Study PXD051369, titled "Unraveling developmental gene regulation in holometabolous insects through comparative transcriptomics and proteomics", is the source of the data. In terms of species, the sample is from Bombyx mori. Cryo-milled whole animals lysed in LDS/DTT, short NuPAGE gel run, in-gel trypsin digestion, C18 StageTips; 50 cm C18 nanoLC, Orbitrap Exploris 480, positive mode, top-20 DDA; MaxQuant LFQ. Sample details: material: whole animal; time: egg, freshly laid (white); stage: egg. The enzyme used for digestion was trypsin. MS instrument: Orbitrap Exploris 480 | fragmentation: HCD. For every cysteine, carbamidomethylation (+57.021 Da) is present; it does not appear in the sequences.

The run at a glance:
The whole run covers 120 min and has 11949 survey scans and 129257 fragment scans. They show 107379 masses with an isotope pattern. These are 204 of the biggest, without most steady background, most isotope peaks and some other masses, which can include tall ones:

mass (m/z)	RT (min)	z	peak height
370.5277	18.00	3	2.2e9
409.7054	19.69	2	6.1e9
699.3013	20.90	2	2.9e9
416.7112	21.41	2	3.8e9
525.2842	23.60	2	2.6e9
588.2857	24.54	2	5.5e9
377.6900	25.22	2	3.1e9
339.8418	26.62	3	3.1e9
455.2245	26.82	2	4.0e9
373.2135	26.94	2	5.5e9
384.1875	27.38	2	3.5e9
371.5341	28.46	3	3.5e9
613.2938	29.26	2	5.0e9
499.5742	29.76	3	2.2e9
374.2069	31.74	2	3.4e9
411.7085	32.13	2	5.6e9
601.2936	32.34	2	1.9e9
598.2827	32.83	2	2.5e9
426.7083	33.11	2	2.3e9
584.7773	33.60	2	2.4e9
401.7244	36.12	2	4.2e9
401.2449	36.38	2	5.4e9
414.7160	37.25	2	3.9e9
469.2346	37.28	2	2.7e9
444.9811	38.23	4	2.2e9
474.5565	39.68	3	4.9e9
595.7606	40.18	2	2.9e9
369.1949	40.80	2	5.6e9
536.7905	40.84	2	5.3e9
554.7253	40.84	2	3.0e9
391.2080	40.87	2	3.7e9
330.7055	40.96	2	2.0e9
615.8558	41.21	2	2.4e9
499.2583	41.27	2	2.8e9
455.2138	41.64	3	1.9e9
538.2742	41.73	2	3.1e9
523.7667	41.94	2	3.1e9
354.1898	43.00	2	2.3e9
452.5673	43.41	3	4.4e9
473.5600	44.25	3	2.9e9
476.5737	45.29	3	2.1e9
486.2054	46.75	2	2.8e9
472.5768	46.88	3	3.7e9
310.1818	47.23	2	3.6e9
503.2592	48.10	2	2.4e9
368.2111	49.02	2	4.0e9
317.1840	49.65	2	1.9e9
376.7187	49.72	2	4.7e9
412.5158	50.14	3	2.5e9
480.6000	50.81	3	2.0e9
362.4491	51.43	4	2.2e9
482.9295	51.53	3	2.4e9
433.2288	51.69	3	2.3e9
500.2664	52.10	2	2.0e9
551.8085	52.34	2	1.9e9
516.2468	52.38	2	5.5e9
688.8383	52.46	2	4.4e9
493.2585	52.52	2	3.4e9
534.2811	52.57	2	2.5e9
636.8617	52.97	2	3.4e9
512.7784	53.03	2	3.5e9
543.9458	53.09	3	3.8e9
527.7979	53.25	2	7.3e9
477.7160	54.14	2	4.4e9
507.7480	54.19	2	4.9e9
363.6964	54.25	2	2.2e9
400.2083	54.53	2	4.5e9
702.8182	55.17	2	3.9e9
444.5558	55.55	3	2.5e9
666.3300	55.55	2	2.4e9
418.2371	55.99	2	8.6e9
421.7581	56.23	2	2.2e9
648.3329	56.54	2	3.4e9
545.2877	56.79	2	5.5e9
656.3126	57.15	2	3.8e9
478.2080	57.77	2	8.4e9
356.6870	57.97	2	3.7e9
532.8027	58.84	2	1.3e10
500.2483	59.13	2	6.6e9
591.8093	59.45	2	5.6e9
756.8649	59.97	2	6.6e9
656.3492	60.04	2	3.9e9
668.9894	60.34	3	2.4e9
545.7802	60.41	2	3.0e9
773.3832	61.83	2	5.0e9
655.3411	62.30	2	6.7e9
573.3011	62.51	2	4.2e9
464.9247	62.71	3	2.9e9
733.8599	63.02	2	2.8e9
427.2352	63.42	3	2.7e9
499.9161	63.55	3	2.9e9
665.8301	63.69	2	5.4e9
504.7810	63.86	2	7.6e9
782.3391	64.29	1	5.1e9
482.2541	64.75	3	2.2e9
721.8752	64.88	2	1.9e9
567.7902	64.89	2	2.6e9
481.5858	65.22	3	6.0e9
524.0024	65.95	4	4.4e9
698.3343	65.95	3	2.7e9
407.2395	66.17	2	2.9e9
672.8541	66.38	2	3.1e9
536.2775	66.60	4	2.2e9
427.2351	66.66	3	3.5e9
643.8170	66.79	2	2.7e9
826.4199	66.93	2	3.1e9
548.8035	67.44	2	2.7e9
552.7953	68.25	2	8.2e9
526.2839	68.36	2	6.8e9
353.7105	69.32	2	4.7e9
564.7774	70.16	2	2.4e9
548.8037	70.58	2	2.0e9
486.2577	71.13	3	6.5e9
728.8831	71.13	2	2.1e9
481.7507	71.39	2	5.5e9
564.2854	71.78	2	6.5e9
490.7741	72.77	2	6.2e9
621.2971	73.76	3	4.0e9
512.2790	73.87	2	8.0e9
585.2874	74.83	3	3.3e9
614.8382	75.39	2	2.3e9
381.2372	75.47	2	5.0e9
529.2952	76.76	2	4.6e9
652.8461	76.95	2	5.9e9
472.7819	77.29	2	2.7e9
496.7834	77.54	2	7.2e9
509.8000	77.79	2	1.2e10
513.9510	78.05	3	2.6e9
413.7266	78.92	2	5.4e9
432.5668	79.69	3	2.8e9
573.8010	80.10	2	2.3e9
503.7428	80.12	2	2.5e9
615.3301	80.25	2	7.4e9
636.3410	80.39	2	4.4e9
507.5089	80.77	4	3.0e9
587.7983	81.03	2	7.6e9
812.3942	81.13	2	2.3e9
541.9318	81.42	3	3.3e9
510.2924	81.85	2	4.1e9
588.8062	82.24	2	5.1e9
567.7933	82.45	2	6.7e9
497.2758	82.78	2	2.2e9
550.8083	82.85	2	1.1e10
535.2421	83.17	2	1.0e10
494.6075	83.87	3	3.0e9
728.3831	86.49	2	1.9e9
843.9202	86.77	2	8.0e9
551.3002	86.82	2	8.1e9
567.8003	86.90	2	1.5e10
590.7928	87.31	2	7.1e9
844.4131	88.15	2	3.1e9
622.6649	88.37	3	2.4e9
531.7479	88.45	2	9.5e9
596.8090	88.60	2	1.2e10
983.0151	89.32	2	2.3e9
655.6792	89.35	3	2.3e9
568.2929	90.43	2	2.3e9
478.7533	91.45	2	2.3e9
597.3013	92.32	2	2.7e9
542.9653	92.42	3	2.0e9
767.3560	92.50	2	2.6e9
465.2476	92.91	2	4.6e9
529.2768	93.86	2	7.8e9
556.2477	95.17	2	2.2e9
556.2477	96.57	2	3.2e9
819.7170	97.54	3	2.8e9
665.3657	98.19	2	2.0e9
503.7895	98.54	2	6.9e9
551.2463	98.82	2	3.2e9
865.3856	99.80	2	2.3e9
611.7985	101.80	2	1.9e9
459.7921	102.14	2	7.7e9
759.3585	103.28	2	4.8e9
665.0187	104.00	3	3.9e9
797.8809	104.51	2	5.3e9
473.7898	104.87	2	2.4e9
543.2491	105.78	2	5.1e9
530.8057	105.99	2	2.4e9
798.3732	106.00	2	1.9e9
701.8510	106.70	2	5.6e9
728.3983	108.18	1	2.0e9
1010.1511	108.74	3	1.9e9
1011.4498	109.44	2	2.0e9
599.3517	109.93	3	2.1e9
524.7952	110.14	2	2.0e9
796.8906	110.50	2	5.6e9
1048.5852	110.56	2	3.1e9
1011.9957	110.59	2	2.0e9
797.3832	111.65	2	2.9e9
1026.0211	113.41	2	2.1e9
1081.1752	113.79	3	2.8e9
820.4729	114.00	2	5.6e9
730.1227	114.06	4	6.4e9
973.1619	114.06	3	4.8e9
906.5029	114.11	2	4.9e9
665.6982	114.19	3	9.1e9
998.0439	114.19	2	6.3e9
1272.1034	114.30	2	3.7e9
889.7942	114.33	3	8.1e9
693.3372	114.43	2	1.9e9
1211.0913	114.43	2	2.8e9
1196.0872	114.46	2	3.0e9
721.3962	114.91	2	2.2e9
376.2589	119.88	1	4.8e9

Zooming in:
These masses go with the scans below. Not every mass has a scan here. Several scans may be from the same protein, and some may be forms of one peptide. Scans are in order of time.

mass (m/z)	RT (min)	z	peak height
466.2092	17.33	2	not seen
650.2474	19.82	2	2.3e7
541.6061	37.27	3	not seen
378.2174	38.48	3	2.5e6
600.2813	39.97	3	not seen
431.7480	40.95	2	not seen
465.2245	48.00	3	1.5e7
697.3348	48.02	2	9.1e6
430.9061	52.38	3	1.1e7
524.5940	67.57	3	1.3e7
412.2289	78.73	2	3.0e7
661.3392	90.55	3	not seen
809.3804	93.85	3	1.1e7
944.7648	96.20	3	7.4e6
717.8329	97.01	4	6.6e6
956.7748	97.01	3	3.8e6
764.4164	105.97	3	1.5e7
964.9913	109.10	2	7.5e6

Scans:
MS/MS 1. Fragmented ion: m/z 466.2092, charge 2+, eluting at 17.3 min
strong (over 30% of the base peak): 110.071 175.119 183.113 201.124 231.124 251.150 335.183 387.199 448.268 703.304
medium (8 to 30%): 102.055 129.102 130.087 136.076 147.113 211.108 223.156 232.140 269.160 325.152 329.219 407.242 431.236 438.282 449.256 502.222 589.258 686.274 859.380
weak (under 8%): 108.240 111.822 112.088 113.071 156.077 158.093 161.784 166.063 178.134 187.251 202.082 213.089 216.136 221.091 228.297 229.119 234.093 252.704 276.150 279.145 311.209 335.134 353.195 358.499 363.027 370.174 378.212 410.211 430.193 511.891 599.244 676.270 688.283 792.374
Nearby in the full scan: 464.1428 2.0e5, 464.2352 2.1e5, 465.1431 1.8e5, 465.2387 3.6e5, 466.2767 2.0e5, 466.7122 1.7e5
Peptide call: EVNSDPDR - 99%
Fragment ions:
| m/z | ion |
|---|---|
| 175.119 | y1 |
| 387.199 | y3 |
| 502.222 | y4 |
| 589.258 | y5 |
| 703.304 | y6 |
| 229.119 | b2 |
| 430.193 | b4 |
| 158.093 | y1-NH3 |
| 370.174 | y3-NH3 |
| 686.274 | y6-NH3 |
| 211.108 | b2-H2O |
| 325.152 | b3-H2O |
| 102.055 | a1 |
| 201.124 | a2 |
| 112.088 | R-NH3 immonium |

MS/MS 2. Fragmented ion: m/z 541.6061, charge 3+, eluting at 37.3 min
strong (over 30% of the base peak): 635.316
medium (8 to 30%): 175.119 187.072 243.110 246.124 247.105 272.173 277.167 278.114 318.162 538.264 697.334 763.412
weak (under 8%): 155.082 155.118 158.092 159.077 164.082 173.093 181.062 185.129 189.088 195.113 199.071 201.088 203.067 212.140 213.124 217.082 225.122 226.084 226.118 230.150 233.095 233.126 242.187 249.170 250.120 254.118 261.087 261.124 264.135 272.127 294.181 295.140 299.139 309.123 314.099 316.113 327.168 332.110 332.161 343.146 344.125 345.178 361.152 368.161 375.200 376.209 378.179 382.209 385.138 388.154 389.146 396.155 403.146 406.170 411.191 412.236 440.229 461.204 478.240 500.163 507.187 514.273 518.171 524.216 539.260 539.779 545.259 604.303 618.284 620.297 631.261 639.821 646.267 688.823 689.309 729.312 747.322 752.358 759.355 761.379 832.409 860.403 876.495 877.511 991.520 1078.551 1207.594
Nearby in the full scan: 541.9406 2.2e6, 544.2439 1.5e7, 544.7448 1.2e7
Peptide call: TKDAESDLKPYAER - 99%
Fragment ions:
| m/z | ion |
|---|---|
| 175.119 | y1 |
| 375.200 | y3 |
| 538.264 | y4 |
| 635.316 | y5 |
| 318.162 | y5^2+ |
| 763.412 | y6 |
| 382.209 | y6^2+ |
| 876.495 | y7 |
| 991.520 | y8 |
| 1078.551 | y9 |
| 539.779 | y9^2+ |
| 1207.594 | y10 |
| 604.303 | y10^2+ |
| 639.821 | y11^2+ |
| 697.334 | y12^2+ |
| 761.379 | y13^2+ |
| 230.150 | b2 |
| 345.178 | b3 |
| 173.093 | b3^2+ |
| 545.259 | b5 |
| 747.322 | b7 |
| 860.403 | b8 |
| 158.092 | y1-NH3 |
| 261.124 | y4-NH3^2+ |
| 618.284 | y5-NH3 |
| 688.823 | y12-NH3^2+ |
| 212.140 | b2-H2O |
| 213.124 | b2-NH3 |
| 327.168 | b3-H2O |
| 729.312 | b7-H2O |
| 832.409 | a8 |
| 159.077 | internal-DA-CO |
| 187.072 | internal-DA |
| 189.088 | internal-ES-CO |
| 199.071 | internal-ES-H2O |
| 201.088 | internal-AE |
| 203.067 | internal-SD |
| 217.082 | internal-ES |
| 242.187 | internal-LK |
| 314.099 | internal-ESD-H2O |
| 316.113 | internal-DAE |
| 332.110 | internal-ESD |
| 332.161 | internal-PYA |
| 403.146 | internal-DAES |
| 461.204 | internal-PYAE |

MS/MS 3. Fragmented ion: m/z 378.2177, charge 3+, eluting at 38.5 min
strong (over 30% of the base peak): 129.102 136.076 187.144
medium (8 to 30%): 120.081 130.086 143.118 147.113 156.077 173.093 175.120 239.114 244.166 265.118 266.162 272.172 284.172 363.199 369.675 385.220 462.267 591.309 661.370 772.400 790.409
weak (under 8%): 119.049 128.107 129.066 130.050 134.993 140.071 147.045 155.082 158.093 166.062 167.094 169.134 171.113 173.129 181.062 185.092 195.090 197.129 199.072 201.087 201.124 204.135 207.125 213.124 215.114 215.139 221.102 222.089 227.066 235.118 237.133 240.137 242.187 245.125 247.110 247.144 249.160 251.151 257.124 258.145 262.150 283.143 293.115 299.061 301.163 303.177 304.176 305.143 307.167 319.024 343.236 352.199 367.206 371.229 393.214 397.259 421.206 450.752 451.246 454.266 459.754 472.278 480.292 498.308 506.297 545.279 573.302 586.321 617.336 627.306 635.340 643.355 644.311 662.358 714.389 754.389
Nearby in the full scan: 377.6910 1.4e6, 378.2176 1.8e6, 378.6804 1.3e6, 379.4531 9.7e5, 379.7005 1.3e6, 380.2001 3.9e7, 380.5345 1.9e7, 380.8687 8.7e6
Peptide call: TLKEYLTHK - 99%
Fragment ions:
| m/z | ion |
|---|---|
| 147.113 | y1 |
| 284.172 | y2 |
| 385.220 | y3 |
| 498.308 | y4 |
| 661.370 | y5 |
| 790.409 | y6 |
| 459.754 | y7^2+ |
| 215.139 | b2 |
| 343.236 | b3 |
| 472.278 | b4 |
| 635.340 | b5 |
| 129.102 | y1-H2O |
| 130.086 | y1-NH3 |
| 266.162 | y2-H2O |
| 367.206 | y3-H2O |
| 480.292 | y4-H2O |
| 643.355 | y5-H2O |
| 772.400 | y6-H2O |
| 450.752 | y7-H2O^2+ |
| 451.246 | y7-NH3^2+ |
| 197.129 | b2-H2O |
| 454.266 | b4-H2O |
| 617.336 | b5-H2O |
| 187.144 | a2 |
| 352.199 | internal-LTH |
| 371.229 | internal-LKE |
| 421.206 | internal-KEY |
| 136.076 | Y immonium |

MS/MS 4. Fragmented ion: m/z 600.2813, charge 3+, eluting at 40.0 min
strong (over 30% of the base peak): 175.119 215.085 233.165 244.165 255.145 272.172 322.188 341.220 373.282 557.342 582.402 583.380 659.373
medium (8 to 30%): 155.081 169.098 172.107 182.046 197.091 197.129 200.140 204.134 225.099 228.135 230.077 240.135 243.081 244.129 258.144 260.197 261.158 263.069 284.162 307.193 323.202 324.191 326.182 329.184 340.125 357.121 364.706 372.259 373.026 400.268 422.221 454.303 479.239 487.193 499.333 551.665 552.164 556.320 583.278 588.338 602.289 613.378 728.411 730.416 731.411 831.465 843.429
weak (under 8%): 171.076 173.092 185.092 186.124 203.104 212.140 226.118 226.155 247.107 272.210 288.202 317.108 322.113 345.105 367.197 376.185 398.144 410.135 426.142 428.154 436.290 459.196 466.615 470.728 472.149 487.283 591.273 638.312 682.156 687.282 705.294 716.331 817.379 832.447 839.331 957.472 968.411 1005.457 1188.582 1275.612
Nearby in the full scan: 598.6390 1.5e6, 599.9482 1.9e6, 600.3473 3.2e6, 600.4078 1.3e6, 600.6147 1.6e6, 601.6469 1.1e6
Peptide call: IFDM(ox)SGGDQTAATDKPK picked at isotope +1 - 90%
Fragment ions:
| m/z | ion |
|---|---|
| 244.165 | y2 |
| 372.259 | y3 |
| 487.283 | y4 |
| 588.338 | y5 |
| 659.373 | y6 |
| 730.416 | y7 |
| 831.465 | y8 |
| 1188.582 | y12 |
| 1275.612 | y13 |
| 638.312 | y13^2+ |
| 261.158 | b2 |
| 376.185 | b3 |
| 839.331 | b8 |
| 226.155 | y2-H2O |
| 233.165 | a2 |

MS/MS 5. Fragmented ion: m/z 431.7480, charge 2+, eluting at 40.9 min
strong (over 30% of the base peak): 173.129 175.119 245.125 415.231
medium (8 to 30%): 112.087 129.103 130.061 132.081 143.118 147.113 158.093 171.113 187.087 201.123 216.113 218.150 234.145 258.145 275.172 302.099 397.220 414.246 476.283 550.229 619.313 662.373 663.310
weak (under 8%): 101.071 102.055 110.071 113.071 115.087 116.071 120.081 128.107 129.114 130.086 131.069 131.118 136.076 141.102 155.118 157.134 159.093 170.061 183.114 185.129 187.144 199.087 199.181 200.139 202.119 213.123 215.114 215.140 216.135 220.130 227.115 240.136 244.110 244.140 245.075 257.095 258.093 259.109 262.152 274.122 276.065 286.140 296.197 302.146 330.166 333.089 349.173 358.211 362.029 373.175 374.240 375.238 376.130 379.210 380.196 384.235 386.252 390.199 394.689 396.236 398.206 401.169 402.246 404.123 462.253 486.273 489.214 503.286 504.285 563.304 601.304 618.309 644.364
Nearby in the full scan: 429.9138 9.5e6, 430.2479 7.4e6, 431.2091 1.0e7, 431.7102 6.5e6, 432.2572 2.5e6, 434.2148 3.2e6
Peptide call: TVVTIDSK - 99%
Fragment ions:
| m/z | ion |
|---|---|
| 147.113 | y1 |
| 234.145 | y2 |
| 349.173 | y3 |
| 462.253 | y4 |
| 563.304 | y5 |
| 662.373 | y6 |
| 201.123 | b2 |
| 129.103 | y1-H2O |
| 130.086 | y1-NH3 |
| 216.135 | y2-H2O |
| 644.364 | y6-H2O |
| 183.114 | b2-H2O |
| 173.129 | a2 |
| 330.166 | internal-TID |

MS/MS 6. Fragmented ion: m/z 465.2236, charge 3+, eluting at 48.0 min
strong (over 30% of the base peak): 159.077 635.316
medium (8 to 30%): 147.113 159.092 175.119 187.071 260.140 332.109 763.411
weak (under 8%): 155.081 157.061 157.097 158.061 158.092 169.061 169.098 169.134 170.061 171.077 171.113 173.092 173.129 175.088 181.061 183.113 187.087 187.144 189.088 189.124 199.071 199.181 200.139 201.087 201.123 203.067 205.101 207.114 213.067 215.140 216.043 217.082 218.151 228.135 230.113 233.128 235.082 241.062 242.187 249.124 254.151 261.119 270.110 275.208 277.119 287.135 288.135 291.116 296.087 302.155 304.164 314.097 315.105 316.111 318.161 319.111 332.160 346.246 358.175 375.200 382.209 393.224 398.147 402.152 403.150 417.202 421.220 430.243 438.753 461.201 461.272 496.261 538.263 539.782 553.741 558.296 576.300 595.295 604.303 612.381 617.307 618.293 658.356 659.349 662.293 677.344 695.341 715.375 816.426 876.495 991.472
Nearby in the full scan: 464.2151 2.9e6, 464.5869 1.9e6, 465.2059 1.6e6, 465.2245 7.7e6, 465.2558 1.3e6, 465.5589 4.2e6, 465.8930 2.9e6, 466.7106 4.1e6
Against scan 2, this peptide measures about 229.15 Da lighter. The peaks in common include scan 2's y4, y5, y5^2+, y6, y6^2+, y7, y9^2+ and y10^2+. Moved by the same mass: scan 2's b5 to 316.111 (b3 here).
Peptide call: DAESDLKPYAER - 99%
Fragment ions:
| m/z | ion |
|---|---|
| 175.119 | y1 |
| 304.164 | y2 |
| 375.200 | y3 |
| 538.263 | y4 |
| 635.316 | y5 |
| 318.161 | y5^2+ |
| 763.411 | y6 |
| 382.209 | y6^2+ |
| 876.495 | y7 |
| 438.753 | y7^2+ |
| 496.261 | y8^2+ |
| 539.782 | y9^2+ |
| 604.303 | y10^2+ |
| 187.071 | b2 |
| 316.111 | b3 |
| 403.150 | b4 |
| 158.092 | y1-NH3 |
| 287.135 | y2-NH3 |
| 358.175 | y3-NH3 |
| 261.119 | y4-NH3^2+ |
| 617.307 | y5-H2O |
| 618.293 | y5-NH3 |
| 430.243 | y7-NH3^2+ |
| 595.295 | y10-H2O^2+ |
| 169.061 | b2-H2O |
| 159.077 | a2 |
| 173.092 | internal-AE-CO |
| 189.088 | internal-ES-CO |
| 199.071 | internal-ES-H2O |
| 201.087 | internal-AE |
| 203.067 | internal-SD |
| 217.082 | internal-ES |
| 242.187 | internal-LK |
| 314.097 | internal-ESD-H2O |
| 332.109 | internal-ESD |
| 332.160 | internal-PYA |
| 461.201 | internal-PYAE |

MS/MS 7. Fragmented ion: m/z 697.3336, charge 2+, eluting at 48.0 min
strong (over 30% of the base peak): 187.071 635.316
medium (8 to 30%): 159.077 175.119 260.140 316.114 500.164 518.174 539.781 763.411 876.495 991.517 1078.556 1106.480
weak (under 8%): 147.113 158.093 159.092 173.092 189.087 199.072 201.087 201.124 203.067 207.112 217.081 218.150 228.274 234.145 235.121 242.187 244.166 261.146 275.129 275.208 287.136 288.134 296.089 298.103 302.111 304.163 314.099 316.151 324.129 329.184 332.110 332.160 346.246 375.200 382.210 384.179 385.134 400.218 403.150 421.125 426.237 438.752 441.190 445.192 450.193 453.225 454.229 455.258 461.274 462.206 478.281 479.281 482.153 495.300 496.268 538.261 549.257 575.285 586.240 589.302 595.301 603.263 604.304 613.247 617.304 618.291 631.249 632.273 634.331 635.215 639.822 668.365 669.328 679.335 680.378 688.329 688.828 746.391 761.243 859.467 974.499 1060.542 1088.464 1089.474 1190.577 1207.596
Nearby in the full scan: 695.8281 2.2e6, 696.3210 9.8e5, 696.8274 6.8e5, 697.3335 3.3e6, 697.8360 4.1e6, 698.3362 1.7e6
The same neutral mass as scan 6, in a different charge state and at about the same time. The peaks in common include that scan's y5, y6, y6^2+, y7, y7^2+, y8^2+, y9^2+ and y10^2+.
Peptide call: DAESDLKPYAER - 99%
Fragment ions:
| m/z | ion |
|---|---|
| 175.119 | y1 |
| 304.163 | y2 |
| 375.200 | y3 |
| 538.261 | y4 |
| 635.316 | y5 |
| 763.411 | y6 |
| 382.210 | y6^2+ |
| 876.495 | y7 |
| 438.752 | y7^2+ |
| 991.517 | y8 |
| 496.268 | y8^2+ |
| 1078.556 | y9 |
| 539.781 | y9^2+ |
| 1207.596 | y10 |
| 604.304 | y10^2+ |
| 639.822 | y11^2+ |
| 187.071 | b2 |
| 316.114 | b3 |
| 403.150 | b4 |
| 518.174 | b5 |
| 158.093 | y1-NH3 |
| 287.136 | y2-NH3 |
| 617.304 | y5-H2O |
| 618.291 | y5-NH3 |
| 746.391 | y6-NH3 |
| 859.467 | y7-NH3 |
| 974.499 | y8-NH3 |
| 1060.542 | y9-H2O |
| 1190.577 | y10-NH3 |
| 595.301 | y10-H2O^2+ |
| 298.103 | b3-H2O |
| 385.134 | b4-H2O |
| 500.164 | b5-H2O |
| 613.247 | b6-H2O |
| 159.077 | a2 |
| 688.329 | precursor-H2O^2+ |
| 688.828 | precursor-NH3^2+ |
| 173.092 | internal-AE-CO |
| 189.087 | internal-ES-CO |
| 199.072 | internal-ES-H2O |
| 201.087 | internal-AE |
| 203.067 | internal-SD |
| 217.081 | internal-ES |
| 242.187 | internal-LK |
| 314.099 | internal-ESD-H2O |
| 316.151 | internal-SDL |
| 332.110 | internal-ESD |
| 332.160 | internal-PYA |
| 445.192 | internal-ESDL |

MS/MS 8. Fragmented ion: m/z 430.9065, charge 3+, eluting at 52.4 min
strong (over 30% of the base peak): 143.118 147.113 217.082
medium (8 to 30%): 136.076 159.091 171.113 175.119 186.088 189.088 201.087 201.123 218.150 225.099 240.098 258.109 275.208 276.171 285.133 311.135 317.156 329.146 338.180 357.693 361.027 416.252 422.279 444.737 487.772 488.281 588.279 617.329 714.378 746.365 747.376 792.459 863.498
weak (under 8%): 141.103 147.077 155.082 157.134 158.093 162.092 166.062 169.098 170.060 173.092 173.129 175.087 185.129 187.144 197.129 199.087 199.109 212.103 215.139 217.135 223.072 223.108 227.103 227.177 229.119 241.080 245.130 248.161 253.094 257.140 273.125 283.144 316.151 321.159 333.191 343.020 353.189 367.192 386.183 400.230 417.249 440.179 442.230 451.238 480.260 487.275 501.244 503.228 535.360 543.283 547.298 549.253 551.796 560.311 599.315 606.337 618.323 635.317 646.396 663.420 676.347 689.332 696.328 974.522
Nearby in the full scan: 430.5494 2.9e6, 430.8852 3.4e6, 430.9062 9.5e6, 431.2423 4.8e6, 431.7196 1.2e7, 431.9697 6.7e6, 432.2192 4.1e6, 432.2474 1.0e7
Peptide call: AVEQAEQIFKK - 99%
Fragment ions:
| m/z | ion |
|---|---|
| 147.113 | y1 |
| 275.208 | y2 |
| 422.279 | y3 |
| 535.360 | y4 |
| 663.420 | y5 |
| 792.459 | y6 |
| 863.498 | y7 |
| 171.113 | b2 |
| 646.396 | y5-NH3 |
| 974.522 | y8-NH3 |
| 487.275 | y8-H2O^2+ |
| 487.772 | y8-NH3^2+ |
| 551.796 | y9-H2O^2+ |
| 143.118 | a2 |
| 311.135 | internal-EQA-H2O |
| 329.146 | internal-EQA |
| 442.230 | internal-AEQI |

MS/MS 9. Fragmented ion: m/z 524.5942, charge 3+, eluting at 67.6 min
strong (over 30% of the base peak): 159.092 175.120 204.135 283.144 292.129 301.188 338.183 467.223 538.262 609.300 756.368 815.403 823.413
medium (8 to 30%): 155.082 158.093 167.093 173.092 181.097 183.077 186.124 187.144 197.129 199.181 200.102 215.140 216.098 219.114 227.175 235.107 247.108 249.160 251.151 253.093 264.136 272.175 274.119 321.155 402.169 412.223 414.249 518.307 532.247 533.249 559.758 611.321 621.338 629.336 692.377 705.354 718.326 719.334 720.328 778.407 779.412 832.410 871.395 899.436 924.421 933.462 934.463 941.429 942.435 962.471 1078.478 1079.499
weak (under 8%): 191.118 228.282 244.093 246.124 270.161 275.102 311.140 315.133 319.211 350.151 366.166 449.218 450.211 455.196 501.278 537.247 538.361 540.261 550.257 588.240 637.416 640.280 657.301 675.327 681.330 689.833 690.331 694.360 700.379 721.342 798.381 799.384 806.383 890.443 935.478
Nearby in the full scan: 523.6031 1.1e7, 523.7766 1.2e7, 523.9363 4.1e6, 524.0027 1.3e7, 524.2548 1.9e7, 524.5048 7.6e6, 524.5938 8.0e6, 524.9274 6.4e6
Peptide call: KVWSQADFAAEYR picked at isotope +1 - 99%
Fragment ions:
| m/z | ion |
|---|---|
| 175.120 | y1 |
| 338.183 | y2 |
| 467.223 | y3 |
| 538.262 | y4 |
| 609.300 | y5 |
| 756.368 | y6 |
| 871.395 | y7 |
| 942.435 | y8 |
| 414.249 | b3 |
| 501.278 | b4 |
| 629.336 | b5 |
| 700.379 | b6 |
| 815.403 | b7 |
| 962.471 | b8 |
| 158.093 | y1-NH3 |
| 321.155 | y2-NH3 |
| 449.218 | y3-H2O |
| 924.421 | y8-H2O |
| 611.321 | b5-H2O |
| 798.381 | b7-NH3 |
| 689.833 | b12-H2O^2+ |
| 315.133 | internal-QAD |
| 159.092 | W immonium |
| 690.331 | b12-H2O^2+ M+1 |
| 799.384 | b7-NH3 M+1 |

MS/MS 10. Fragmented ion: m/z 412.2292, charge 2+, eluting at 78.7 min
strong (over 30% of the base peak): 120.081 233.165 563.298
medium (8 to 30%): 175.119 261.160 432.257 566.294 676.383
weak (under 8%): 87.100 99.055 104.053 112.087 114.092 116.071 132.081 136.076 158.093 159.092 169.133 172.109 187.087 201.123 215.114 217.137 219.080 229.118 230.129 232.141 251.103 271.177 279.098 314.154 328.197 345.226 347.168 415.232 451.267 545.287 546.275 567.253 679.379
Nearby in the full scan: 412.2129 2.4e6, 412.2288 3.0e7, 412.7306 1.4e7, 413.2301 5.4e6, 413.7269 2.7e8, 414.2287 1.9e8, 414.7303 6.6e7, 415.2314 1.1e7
Peptide call: FLMSLGR - 99%
Fragment ions:
| m/z | ion |
|---|---|
| 175.119 | y1 |
| 232.141 | y2 |
| 345.226 | y3 |
| 432.257 | y4 |
| 563.298 | y5 |
| 676.383 | y6 |
| 261.160 | b2 |
| 158.093 | y1-NH3 |
| 215.114 | y2-NH3 |
| 328.197 | y3-NH3 |
| 415.232 | y4-NH3 |
| 545.287 | y5-H2O |
| 546.275 | y5-NH3 |
| 233.165 | a2 |
| 201.123 | internal-SL |
| 219.080 | internal-MS |
| 104.053 | M immonium |
| 112.087 | R-NH3 immonium |
| 120.081 | F immonium |

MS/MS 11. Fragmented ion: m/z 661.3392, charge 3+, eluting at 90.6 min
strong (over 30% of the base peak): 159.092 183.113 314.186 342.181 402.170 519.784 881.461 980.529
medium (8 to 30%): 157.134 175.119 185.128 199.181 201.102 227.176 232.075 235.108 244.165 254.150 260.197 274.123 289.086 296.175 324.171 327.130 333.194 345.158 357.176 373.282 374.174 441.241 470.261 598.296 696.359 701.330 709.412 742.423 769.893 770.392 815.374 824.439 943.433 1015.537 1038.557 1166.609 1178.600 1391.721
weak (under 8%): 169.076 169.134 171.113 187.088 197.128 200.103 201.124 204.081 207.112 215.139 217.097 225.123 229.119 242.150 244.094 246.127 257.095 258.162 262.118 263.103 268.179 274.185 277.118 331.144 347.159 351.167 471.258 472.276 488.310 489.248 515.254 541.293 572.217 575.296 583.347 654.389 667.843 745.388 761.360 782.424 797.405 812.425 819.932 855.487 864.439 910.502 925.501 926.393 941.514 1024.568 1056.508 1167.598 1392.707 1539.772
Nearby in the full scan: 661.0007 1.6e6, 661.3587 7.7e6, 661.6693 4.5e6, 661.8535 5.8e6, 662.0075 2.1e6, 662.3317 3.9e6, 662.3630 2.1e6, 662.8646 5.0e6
Peptide call: LCAVFGGVYCLNRPIDK - 90%
Fragment ions:
| m/z | ion |
|---|---|
| 472.276 | y4 |
| 742.423 | y6 |
| 1015.537 | y8 |
| 1178.600 | y9 |
| 667.843 | y11^2+ |
| 1391.721 | y12 |
| 696.359 | y12^2+ |
| 769.893 | y13^2+ |
| 274.123 | b2 |
| 345.158 | b3 |
| 246.127 | a2 |
| 770.392 | y13^2+ M+1 |

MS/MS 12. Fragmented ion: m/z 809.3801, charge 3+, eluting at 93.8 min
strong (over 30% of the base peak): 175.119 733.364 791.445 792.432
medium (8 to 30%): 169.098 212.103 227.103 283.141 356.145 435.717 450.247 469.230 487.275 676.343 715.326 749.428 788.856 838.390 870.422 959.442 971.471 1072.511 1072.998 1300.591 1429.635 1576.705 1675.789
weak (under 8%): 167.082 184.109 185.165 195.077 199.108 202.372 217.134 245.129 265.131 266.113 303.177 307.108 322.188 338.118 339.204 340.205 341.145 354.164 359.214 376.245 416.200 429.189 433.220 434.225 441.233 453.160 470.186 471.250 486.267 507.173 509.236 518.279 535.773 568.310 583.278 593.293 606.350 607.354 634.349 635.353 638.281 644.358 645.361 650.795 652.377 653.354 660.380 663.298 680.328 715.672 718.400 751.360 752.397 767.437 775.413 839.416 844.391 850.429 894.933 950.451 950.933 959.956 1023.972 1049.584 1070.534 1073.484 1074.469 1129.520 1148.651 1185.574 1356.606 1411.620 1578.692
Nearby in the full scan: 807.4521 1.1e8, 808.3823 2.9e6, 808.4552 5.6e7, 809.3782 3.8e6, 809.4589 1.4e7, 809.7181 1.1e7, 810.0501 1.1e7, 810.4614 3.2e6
Peptide call: APNPEEIVFEDDVTHGPEFQR - 99%
Fragment ions:
| m/z | ion |
|---|---|
| 175.119 | y1 |
| 303.177 | y2 |
| 450.247 | y3 |
| 676.343 | y5 |
| 733.364 | y6 |
| 870.422 | y7 |
| 435.717 | y7^2+ |
| 971.471 | y8 |
| 1070.534 | y9 |
| 535.773 | y9^2+ |
| 1185.574 | y10 |
| 593.293 | y10^2+ |
| 1300.591 | y11 |
| 650.795 | y11^2+ |
| 1429.635 | y12 |
| 715.326 | y12^2+ |
| 1576.705 | y13 |
| 788.856 | y13^2+ |
| 1675.789 | y14 |
| 838.390 | y14^2+ |
| 894.933 | y15^2+ |
| 959.442 | y16^2+ |
| 1023.972 | y17^2+ |
| 1072.511 | y18^2+ |
| 1129.520 | y19^2+ |
| 169.098 | b2 |
| 283.141 | b3 |
| 509.236 | b5 |
| 638.281 | b6 |
| 751.360 | b7 |
| 850.429 | b8 |
| 1356.606 | b12 |
| 433.220 | y3-NH3 |
| 1411.620 | y12-H2O |
| 950.451 | y16-H2O^2+ |
| 950.933 | y16-NH3^2+ |
| 265.131 | b3-H2O |
| 266.113 | b3-NH3 |
| 184.109 | internal-PN-CO |
| 199.108 | internal-PE-CO |
| 212.103 | internal-PN |
| 227.103 | internal-PE |
| 341.145 | internal-NPE |
| 356.145 | internal-PEE |
| 469.230 | internal-PEEI |
| 470.186 | internal-NPEE |
| 507.173 | internal-FEDD |
| 680.328 | internal-PNPEEI |

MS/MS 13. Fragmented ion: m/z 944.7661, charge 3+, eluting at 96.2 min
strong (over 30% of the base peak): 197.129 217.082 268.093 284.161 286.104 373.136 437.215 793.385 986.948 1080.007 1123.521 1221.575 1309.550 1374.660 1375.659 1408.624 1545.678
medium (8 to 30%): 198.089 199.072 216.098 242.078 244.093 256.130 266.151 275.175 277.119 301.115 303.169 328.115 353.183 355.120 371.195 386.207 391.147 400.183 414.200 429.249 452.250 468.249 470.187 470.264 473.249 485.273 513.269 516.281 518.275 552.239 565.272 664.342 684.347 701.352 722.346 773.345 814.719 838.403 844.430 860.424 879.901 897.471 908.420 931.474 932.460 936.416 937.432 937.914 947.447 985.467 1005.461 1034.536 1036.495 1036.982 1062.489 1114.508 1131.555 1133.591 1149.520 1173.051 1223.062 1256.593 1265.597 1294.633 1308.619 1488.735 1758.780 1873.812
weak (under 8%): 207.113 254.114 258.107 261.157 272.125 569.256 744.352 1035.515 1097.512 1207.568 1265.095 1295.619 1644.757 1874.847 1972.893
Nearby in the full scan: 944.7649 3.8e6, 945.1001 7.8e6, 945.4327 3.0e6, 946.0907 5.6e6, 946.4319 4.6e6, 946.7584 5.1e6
Peptide call: DTSSPVSSVVDNVHVCSGPDAGLDFDR - 99%
Fragment ions:
| m/z | ion |
|---|---|
| 437.215 | y3 |
| 552.239 | y4 |
| 722.346 | y6 |
| 793.385 | y7 |
| 908.420 | y8 |
| 1005.461 | y9 |
| 1062.489 | y10 |
| 1149.520 | y11 |
| 1309.550 | y12 |
| 1408.624 | y13 |
| 1545.678 | y14 |
| 773.345 | y14^2+ |
| 1644.757 | y15 |
| 1758.780 | y16 |
| 879.901 | y16^2+ |
| 1873.812 | y17 |
| 1972.893 | y18 |
| 986.948 | y18^2+ |
| 1036.495 | y19^2+ |
| 1080.007 | y20^2+ |
| 1123.521 | y21^2+ |
| 1173.051 | y22^2+ |
| 1221.575 | y23^2+ |
| 1265.095 | y24^2+ |
| 1308.619 | y25^2+ |
| 217.082 | b2 |
| 391.147 | b4 |
| 1114.508 | y21-H2O^2+ |
| 1256.593 | y24-NH3^2+ |
| 199.072 | b2-H2O |
| 286.104 | b3-H2O |
| 373.136 | b4-H2O |
| 470.187 | b5-H2O |
| 569.256 | b6-H2O |
| 197.129 | internal-PV |
| 244.093 | internal-DAG |
| 266.151 | internal-SPV-H2O |
| 284.161 | internal-SPV |
| 371.195 | internal-SSPV |
| 470.264 | internal-PVSSV |
| 1265.597 | y24^2+ M+1 |
Another precursor seems to contribute: VGDQLPAADLFEDSPANK (2+), giving y2 261.157, b3 272.125, b4 400.183, y4 429.249, b5 513.269, y5 516.281, y13 1374.660

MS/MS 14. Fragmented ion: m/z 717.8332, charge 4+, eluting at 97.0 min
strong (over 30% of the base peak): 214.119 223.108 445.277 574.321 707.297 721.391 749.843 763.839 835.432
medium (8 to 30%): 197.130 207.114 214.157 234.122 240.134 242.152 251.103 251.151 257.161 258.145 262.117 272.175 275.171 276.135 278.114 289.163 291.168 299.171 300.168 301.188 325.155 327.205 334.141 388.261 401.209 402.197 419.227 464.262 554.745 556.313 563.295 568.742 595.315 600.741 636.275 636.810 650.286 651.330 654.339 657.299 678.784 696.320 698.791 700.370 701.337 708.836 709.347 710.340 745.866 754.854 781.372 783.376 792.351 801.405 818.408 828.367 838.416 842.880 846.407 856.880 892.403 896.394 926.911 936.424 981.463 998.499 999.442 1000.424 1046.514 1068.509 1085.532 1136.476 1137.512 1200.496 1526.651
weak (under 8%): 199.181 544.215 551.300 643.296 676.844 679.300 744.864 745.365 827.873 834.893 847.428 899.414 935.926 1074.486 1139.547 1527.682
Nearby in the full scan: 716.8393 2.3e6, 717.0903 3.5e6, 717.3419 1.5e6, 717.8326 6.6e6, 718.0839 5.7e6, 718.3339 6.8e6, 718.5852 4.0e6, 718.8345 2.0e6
Peptide call: NVLHMDSSDHYGGLWASYNFEGLQK - 99%
Fragment ions:
| m/z | ion |
|---|---|
| 275.171 | y2 |
| 388.261 | y3 |
| 445.277 | y4 |
| 574.321 | y5 |
| 721.391 | y6 |
| 835.432 | y7 |
| 998.499 | y8 |
| 1085.532 | y9 |
| 1137.512 | y20^2+ |
| 214.119 | b2 |
| 327.205 | b3 |
| 464.262 | b4 |
| 710.340 | b6 |
| 1136.476 | b10 |
| 568.742 | b10^2+ |
| 650.286 | b11^2+ |
| 678.784 | b12^2+ |
| 707.297 | b13^2+ |
| 1526.651 | b14 |
| 763.839 | b14^2+ |
| 856.880 | b15^2+ |
| 892.403 | b16^2+ |
| 935.926 | b17^2+ |
| 1074.486 | b19^2+ |
| 257.161 | y2-H2O |
| 258.145 | y2-NH3 |
| 556.313 | y5-H2O |
| 818.408 | y7-NH3 |
| 981.463 | y8-NH3 |
| 1068.509 | y9-NH3 |
| 1139.547 | y10-NH3 |
| 698.791 | b13-NH3^2+ |
| 926.911 | b17-H2O^2+ |
| 214.157 | internal-LQ-CO |
| 223.108 | internal-SY-CO |
| 234.122 | internal-NF-CO |
| 242.152 | internal-LQ |
| 251.103 | internal-SY |
| 251.151 | internal-LH |
| 262.117 | internal-NF |
| 278.114 | internal-YN |
| 299.171 | internal-GLQ |
| 334.141 | internal-FEG |
| 936.424 | b17^2+ M+1 |

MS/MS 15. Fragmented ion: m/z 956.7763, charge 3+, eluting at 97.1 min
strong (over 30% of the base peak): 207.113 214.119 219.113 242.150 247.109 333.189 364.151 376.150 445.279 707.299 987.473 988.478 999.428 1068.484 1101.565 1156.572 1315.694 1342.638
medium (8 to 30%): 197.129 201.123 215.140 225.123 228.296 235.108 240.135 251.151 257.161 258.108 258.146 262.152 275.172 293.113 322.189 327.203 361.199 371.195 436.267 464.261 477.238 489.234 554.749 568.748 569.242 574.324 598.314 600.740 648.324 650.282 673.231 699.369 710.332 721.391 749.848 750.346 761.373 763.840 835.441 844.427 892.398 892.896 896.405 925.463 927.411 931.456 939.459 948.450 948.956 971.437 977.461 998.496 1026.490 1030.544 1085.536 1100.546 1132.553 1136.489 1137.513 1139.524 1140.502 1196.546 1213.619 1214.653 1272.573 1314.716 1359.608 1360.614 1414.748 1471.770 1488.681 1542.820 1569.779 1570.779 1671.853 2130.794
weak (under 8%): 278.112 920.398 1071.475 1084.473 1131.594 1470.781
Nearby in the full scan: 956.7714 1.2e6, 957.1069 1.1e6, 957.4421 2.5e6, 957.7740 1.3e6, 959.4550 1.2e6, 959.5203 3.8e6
Same neutral mass as scan 14, in a different charge state and at about the same time. The peaks in common include that scan's y2, y4, y5, y6, y7, y8, y9 and y20^2+.
Peptide call: NVLHMDSSDHYGGLWASYNFEGLQK - 99%
Fragment ions:
| m/z | ion |
|---|---|
| 275.172 | y2 |
| 445.279 | y4 |
| 574.324 | y5 |
| 721.391 | y6 |
| 361.199 | y6^2+ |
| 835.441 | y7 |
| 998.496 | y8 |
| 1085.536 | y9 |
| 1156.572 | y10 |
| 1342.638 | y11 |
| 1569.779 | y14 |
| 1137.513 | y20^2+ |
| 214.119 | b2 |
| 327.203 | b3 |
| 464.261 | b4 |
| 710.332 | b6 |
| 999.428 | b9 |
| 1136.489 | b10 |
| 568.748 | b10^2+ |
| 650.282 | b11^2+ |
| 707.299 | b13^2+ |
| 763.840 | b14^2+ |
| 892.398 | b16^2+ |
| 257.161 | y2-H2O |
| 258.146 | y2-NH3 |
| 1139.524 | y10-NH3 |
| 1071.475 | y19-NH3^2+ |
| 927.411 | b17-NH3^2+ |
| 436.267 | a4 |
| 278.112 | internal-YGG |
| 892.896 | b16^2+ M+1 |
| 1570.779 | y14 M+1 |

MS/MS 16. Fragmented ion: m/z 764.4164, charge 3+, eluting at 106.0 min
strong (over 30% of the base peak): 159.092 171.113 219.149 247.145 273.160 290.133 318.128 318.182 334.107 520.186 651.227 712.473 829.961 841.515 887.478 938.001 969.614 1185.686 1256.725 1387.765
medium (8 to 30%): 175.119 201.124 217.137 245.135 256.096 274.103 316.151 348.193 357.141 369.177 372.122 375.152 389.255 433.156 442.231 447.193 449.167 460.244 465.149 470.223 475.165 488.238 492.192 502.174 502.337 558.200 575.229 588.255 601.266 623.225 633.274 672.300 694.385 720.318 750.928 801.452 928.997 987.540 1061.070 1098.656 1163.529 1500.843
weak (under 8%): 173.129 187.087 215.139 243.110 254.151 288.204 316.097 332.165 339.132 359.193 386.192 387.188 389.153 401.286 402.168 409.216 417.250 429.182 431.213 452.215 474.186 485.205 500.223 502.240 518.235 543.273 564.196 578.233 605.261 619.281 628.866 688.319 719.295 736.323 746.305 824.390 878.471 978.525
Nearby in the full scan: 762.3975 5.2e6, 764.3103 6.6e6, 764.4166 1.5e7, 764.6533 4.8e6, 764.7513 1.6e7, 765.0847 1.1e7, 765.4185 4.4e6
Peptide call: AVFVTN(deam)GTIMASEKEPLTLLR - 99%
Fragment ions:
| m/z | ion |
|---|---|
| 175.119 | y1 |
| 288.204 | y2 |
| 401.286 | y3 |
| 502.337 | y4 |
| 712.473 | y6 |
| 841.515 | y7 |
| 969.614 | y8 |
| 1098.656 | y9 |
| 1185.686 | y10 |
| 1256.725 | y11 |
| 628.866 | y11^2+ |
| 1387.765 | y12 |
| 694.385 | y12^2+ |
| 1500.843 | y13 |
| 750.928 | y13^2+ |
| 801.452 | y14^2+ |
| 829.961 | y15^2+ |
| 887.478 | y16^2+ |
| 938.001 | y17^2+ |
| 987.540 | y18^2+ |
| 1061.070 | y19^2+ |
| 171.113 | b2 |
| 318.182 | b3 |
| 417.250 | b4 |
| 878.471 | y16-H2O^2+ |
| 928.997 | y17-H2O^2+ |
| 978.525 | y18-H2O^2+ |
| 389.255 | a4 |
| 173.129 | internal-VT-CO |
| 201.124 | internal-VT |
| 215.139 | internal-TI |
| 219.149 | internal-VF-CO |
| 247.145 | internal-VF |
| 256.096 | internal-TN(deam)G-H2O |
| 274.103 | internal-TN(deam)G |
| 316.151 | internal-VTN(deam) |
| 348.193 | internal-FVT |
| 369.177 | internal-EKE-H2O |
| 375.152 | internal-TN(deam)GT |
| 387.188 | internal-EKE |

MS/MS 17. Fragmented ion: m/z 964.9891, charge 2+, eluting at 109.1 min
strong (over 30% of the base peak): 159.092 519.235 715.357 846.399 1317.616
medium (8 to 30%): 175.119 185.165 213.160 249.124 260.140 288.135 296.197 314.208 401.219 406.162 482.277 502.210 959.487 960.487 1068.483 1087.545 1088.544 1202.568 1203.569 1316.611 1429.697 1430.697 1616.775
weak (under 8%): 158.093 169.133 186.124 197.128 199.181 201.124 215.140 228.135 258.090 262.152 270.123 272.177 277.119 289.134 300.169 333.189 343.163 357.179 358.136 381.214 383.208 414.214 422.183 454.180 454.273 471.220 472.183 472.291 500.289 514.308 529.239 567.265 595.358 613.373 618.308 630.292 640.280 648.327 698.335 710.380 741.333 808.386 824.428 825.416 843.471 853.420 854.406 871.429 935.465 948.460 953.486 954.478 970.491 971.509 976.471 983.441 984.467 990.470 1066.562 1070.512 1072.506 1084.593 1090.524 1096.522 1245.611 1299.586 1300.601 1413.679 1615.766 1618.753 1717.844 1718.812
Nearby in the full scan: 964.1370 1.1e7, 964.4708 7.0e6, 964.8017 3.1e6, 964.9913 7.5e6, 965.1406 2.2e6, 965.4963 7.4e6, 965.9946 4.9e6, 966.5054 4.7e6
Peptide call: VLTWLNDQLMPVPCSR - 99%
Fragment ions:
| m/z | ion |
|---|---|
| 175.119 | y1 |
| 262.152 | y2 |
| 422.183 | y3 |
| 519.235 | y4 |
| 618.308 | y5 |
| 715.357 | y6 |
| 846.399 | y7 |
| 959.487 | y8 |
| 1087.545 | y9 |
| 1202.568 | y10 |
| 1316.611 | y11 |
| 1429.697 | y12 |
| 1615.766 | y13 |
| 808.386 | y13^2+ |
| 213.160 | b2 |
| 314.208 | b3 |
| 500.289 | b4 |
| 613.373 | b5 |
| 158.093 | y1-NH3 |
| 502.210 | y4-NH3 |
| 698.335 | y6-NH3 |
| 1070.512 | y9-NH3 |
| 1299.586 | y11-NH3 |
| 296.197 | b3-H2O |
| 482.277 | b4-H2O |
| 595.358 | b5-H2O |
| 824.428 | b7-H2O |
| 825.416 | b7-NH3 |
| 1066.562 | b9-NH3 |
| 185.165 | a2 |
| 472.291 | a4 |
| 169.133 | internal-PV-CO |
| 197.128 | internal-PV |
| 215.140 | internal-LT |
| 228.135 | internal-LN |
| 258.090 | internal-PC |
| 260.140 | internal-TW-CO |
| 270.123 | internal-TW-H2O |
| 272.177 | internal-WL-CO |
| 288.135 | internal-TW |
| 300.169 | internal-WL |
| 343.163 | internal-LND |
| 357.179 | internal-DQL |
| 358.136 | internal-NDQ |
| 383.208 | internal-LTW-H2O |
| 401.219 | internal-LTW |
| 414.214 | internal-WLN |
| 471.220 | internal-LNDQ |
| 529.239 | internal-WLND |
| 159.092 | W immonium |

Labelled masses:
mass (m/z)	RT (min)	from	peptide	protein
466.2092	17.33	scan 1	EVNSDPDR	Rab proteins geranylgeranyltransferase component A (A0A8R1WKF3)
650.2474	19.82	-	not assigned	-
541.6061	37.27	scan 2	TKDAESDLKPYAER	Rab proteins geranylgeranyltransferase component A (A0A8R1WKF3)
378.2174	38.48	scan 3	TLKEYLTHK	Rab proteins geranylgeranyltransferase component A (A0A8R1WKF3)
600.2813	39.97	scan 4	IFDM(ox)SGGDQTAATDKPK picked at isotope +1	Rab proteins geranylgeranyltransferase component A (A0A8R1WKF3)
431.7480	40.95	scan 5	TVVTIDSK	Rab proteins geranylgeranyltransferase component A (A0A8R1WKF3)
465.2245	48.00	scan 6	DAESDLKPYAER	Rab proteins geranylgeranyltransferase component A (A0A8R1WKF3)
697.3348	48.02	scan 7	DAESDLKPYAER	Rab proteins geranylgeranyltransferase component A (A0A8R1WKF3)
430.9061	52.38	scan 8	AVEQAEQIFKK	Rab proteins geranylgeranyltransferase component A (A0A8R1WKF3)
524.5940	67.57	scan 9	KVWSQADFAAEYR picked at isotope +1	Rab proteins geranylgeranyltransferase component A (A0A8R1WKF3)
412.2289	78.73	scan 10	FLMSLGR	Rab proteins geranylgeranyltransferase component A (A0A8R1WKF3)
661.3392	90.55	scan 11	LCAVFGGVYCLNRPIDK	Rab proteins geranylgeranyltransferase component A (A0A8R1WKF3)
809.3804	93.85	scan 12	APNPEEIVFEDDVTHGPEFQR	Rab proteins geranylgeranyltransferase component A (A0A8R1WKF3)
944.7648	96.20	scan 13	DTSSPVSSVVDNVHVCSGPDAGLDFDR	Rab proteins geranylgeranyltransferase component A (A0A8R1WKF3)
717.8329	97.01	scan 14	NVLHMDSSDHYGGLWASYNFEGLQK	Rab proteins geranylgeranyltransferase component A (A0A8R1WKF3)
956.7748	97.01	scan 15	NVLHMDSSDHYGGLWASYNFEGLQK	Rab proteins geranylgeranyltransferase component A (A0A8R1WKF3)
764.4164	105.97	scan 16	AVFVTN(deam)GTIMASEKEPLTLLR	Rab proteins geranylgeranyltransferase component A (A0A8R1WKF3)
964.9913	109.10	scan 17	VLTWLNDQLMPVPCSR	Rab proteins geranylgeranyltransferase component A (A0A8R1WKF3)

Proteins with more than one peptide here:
- Scans 1, 2, 3, 4, 5, 6, 7, 8, 9, 10, 11, 12, 13, 14, 15, 16 and 17: 15 peptides of Rab proteins geranylgeranyltransferase component A (101740100, A0A8R1WKF3). These scans cover residues 34-58, 62-69, 101-113, 151-166, 209-217, 250-256, 279-295, 306-313, 347-367, 404-434, 445-482 and 493-513 of its 523 residues.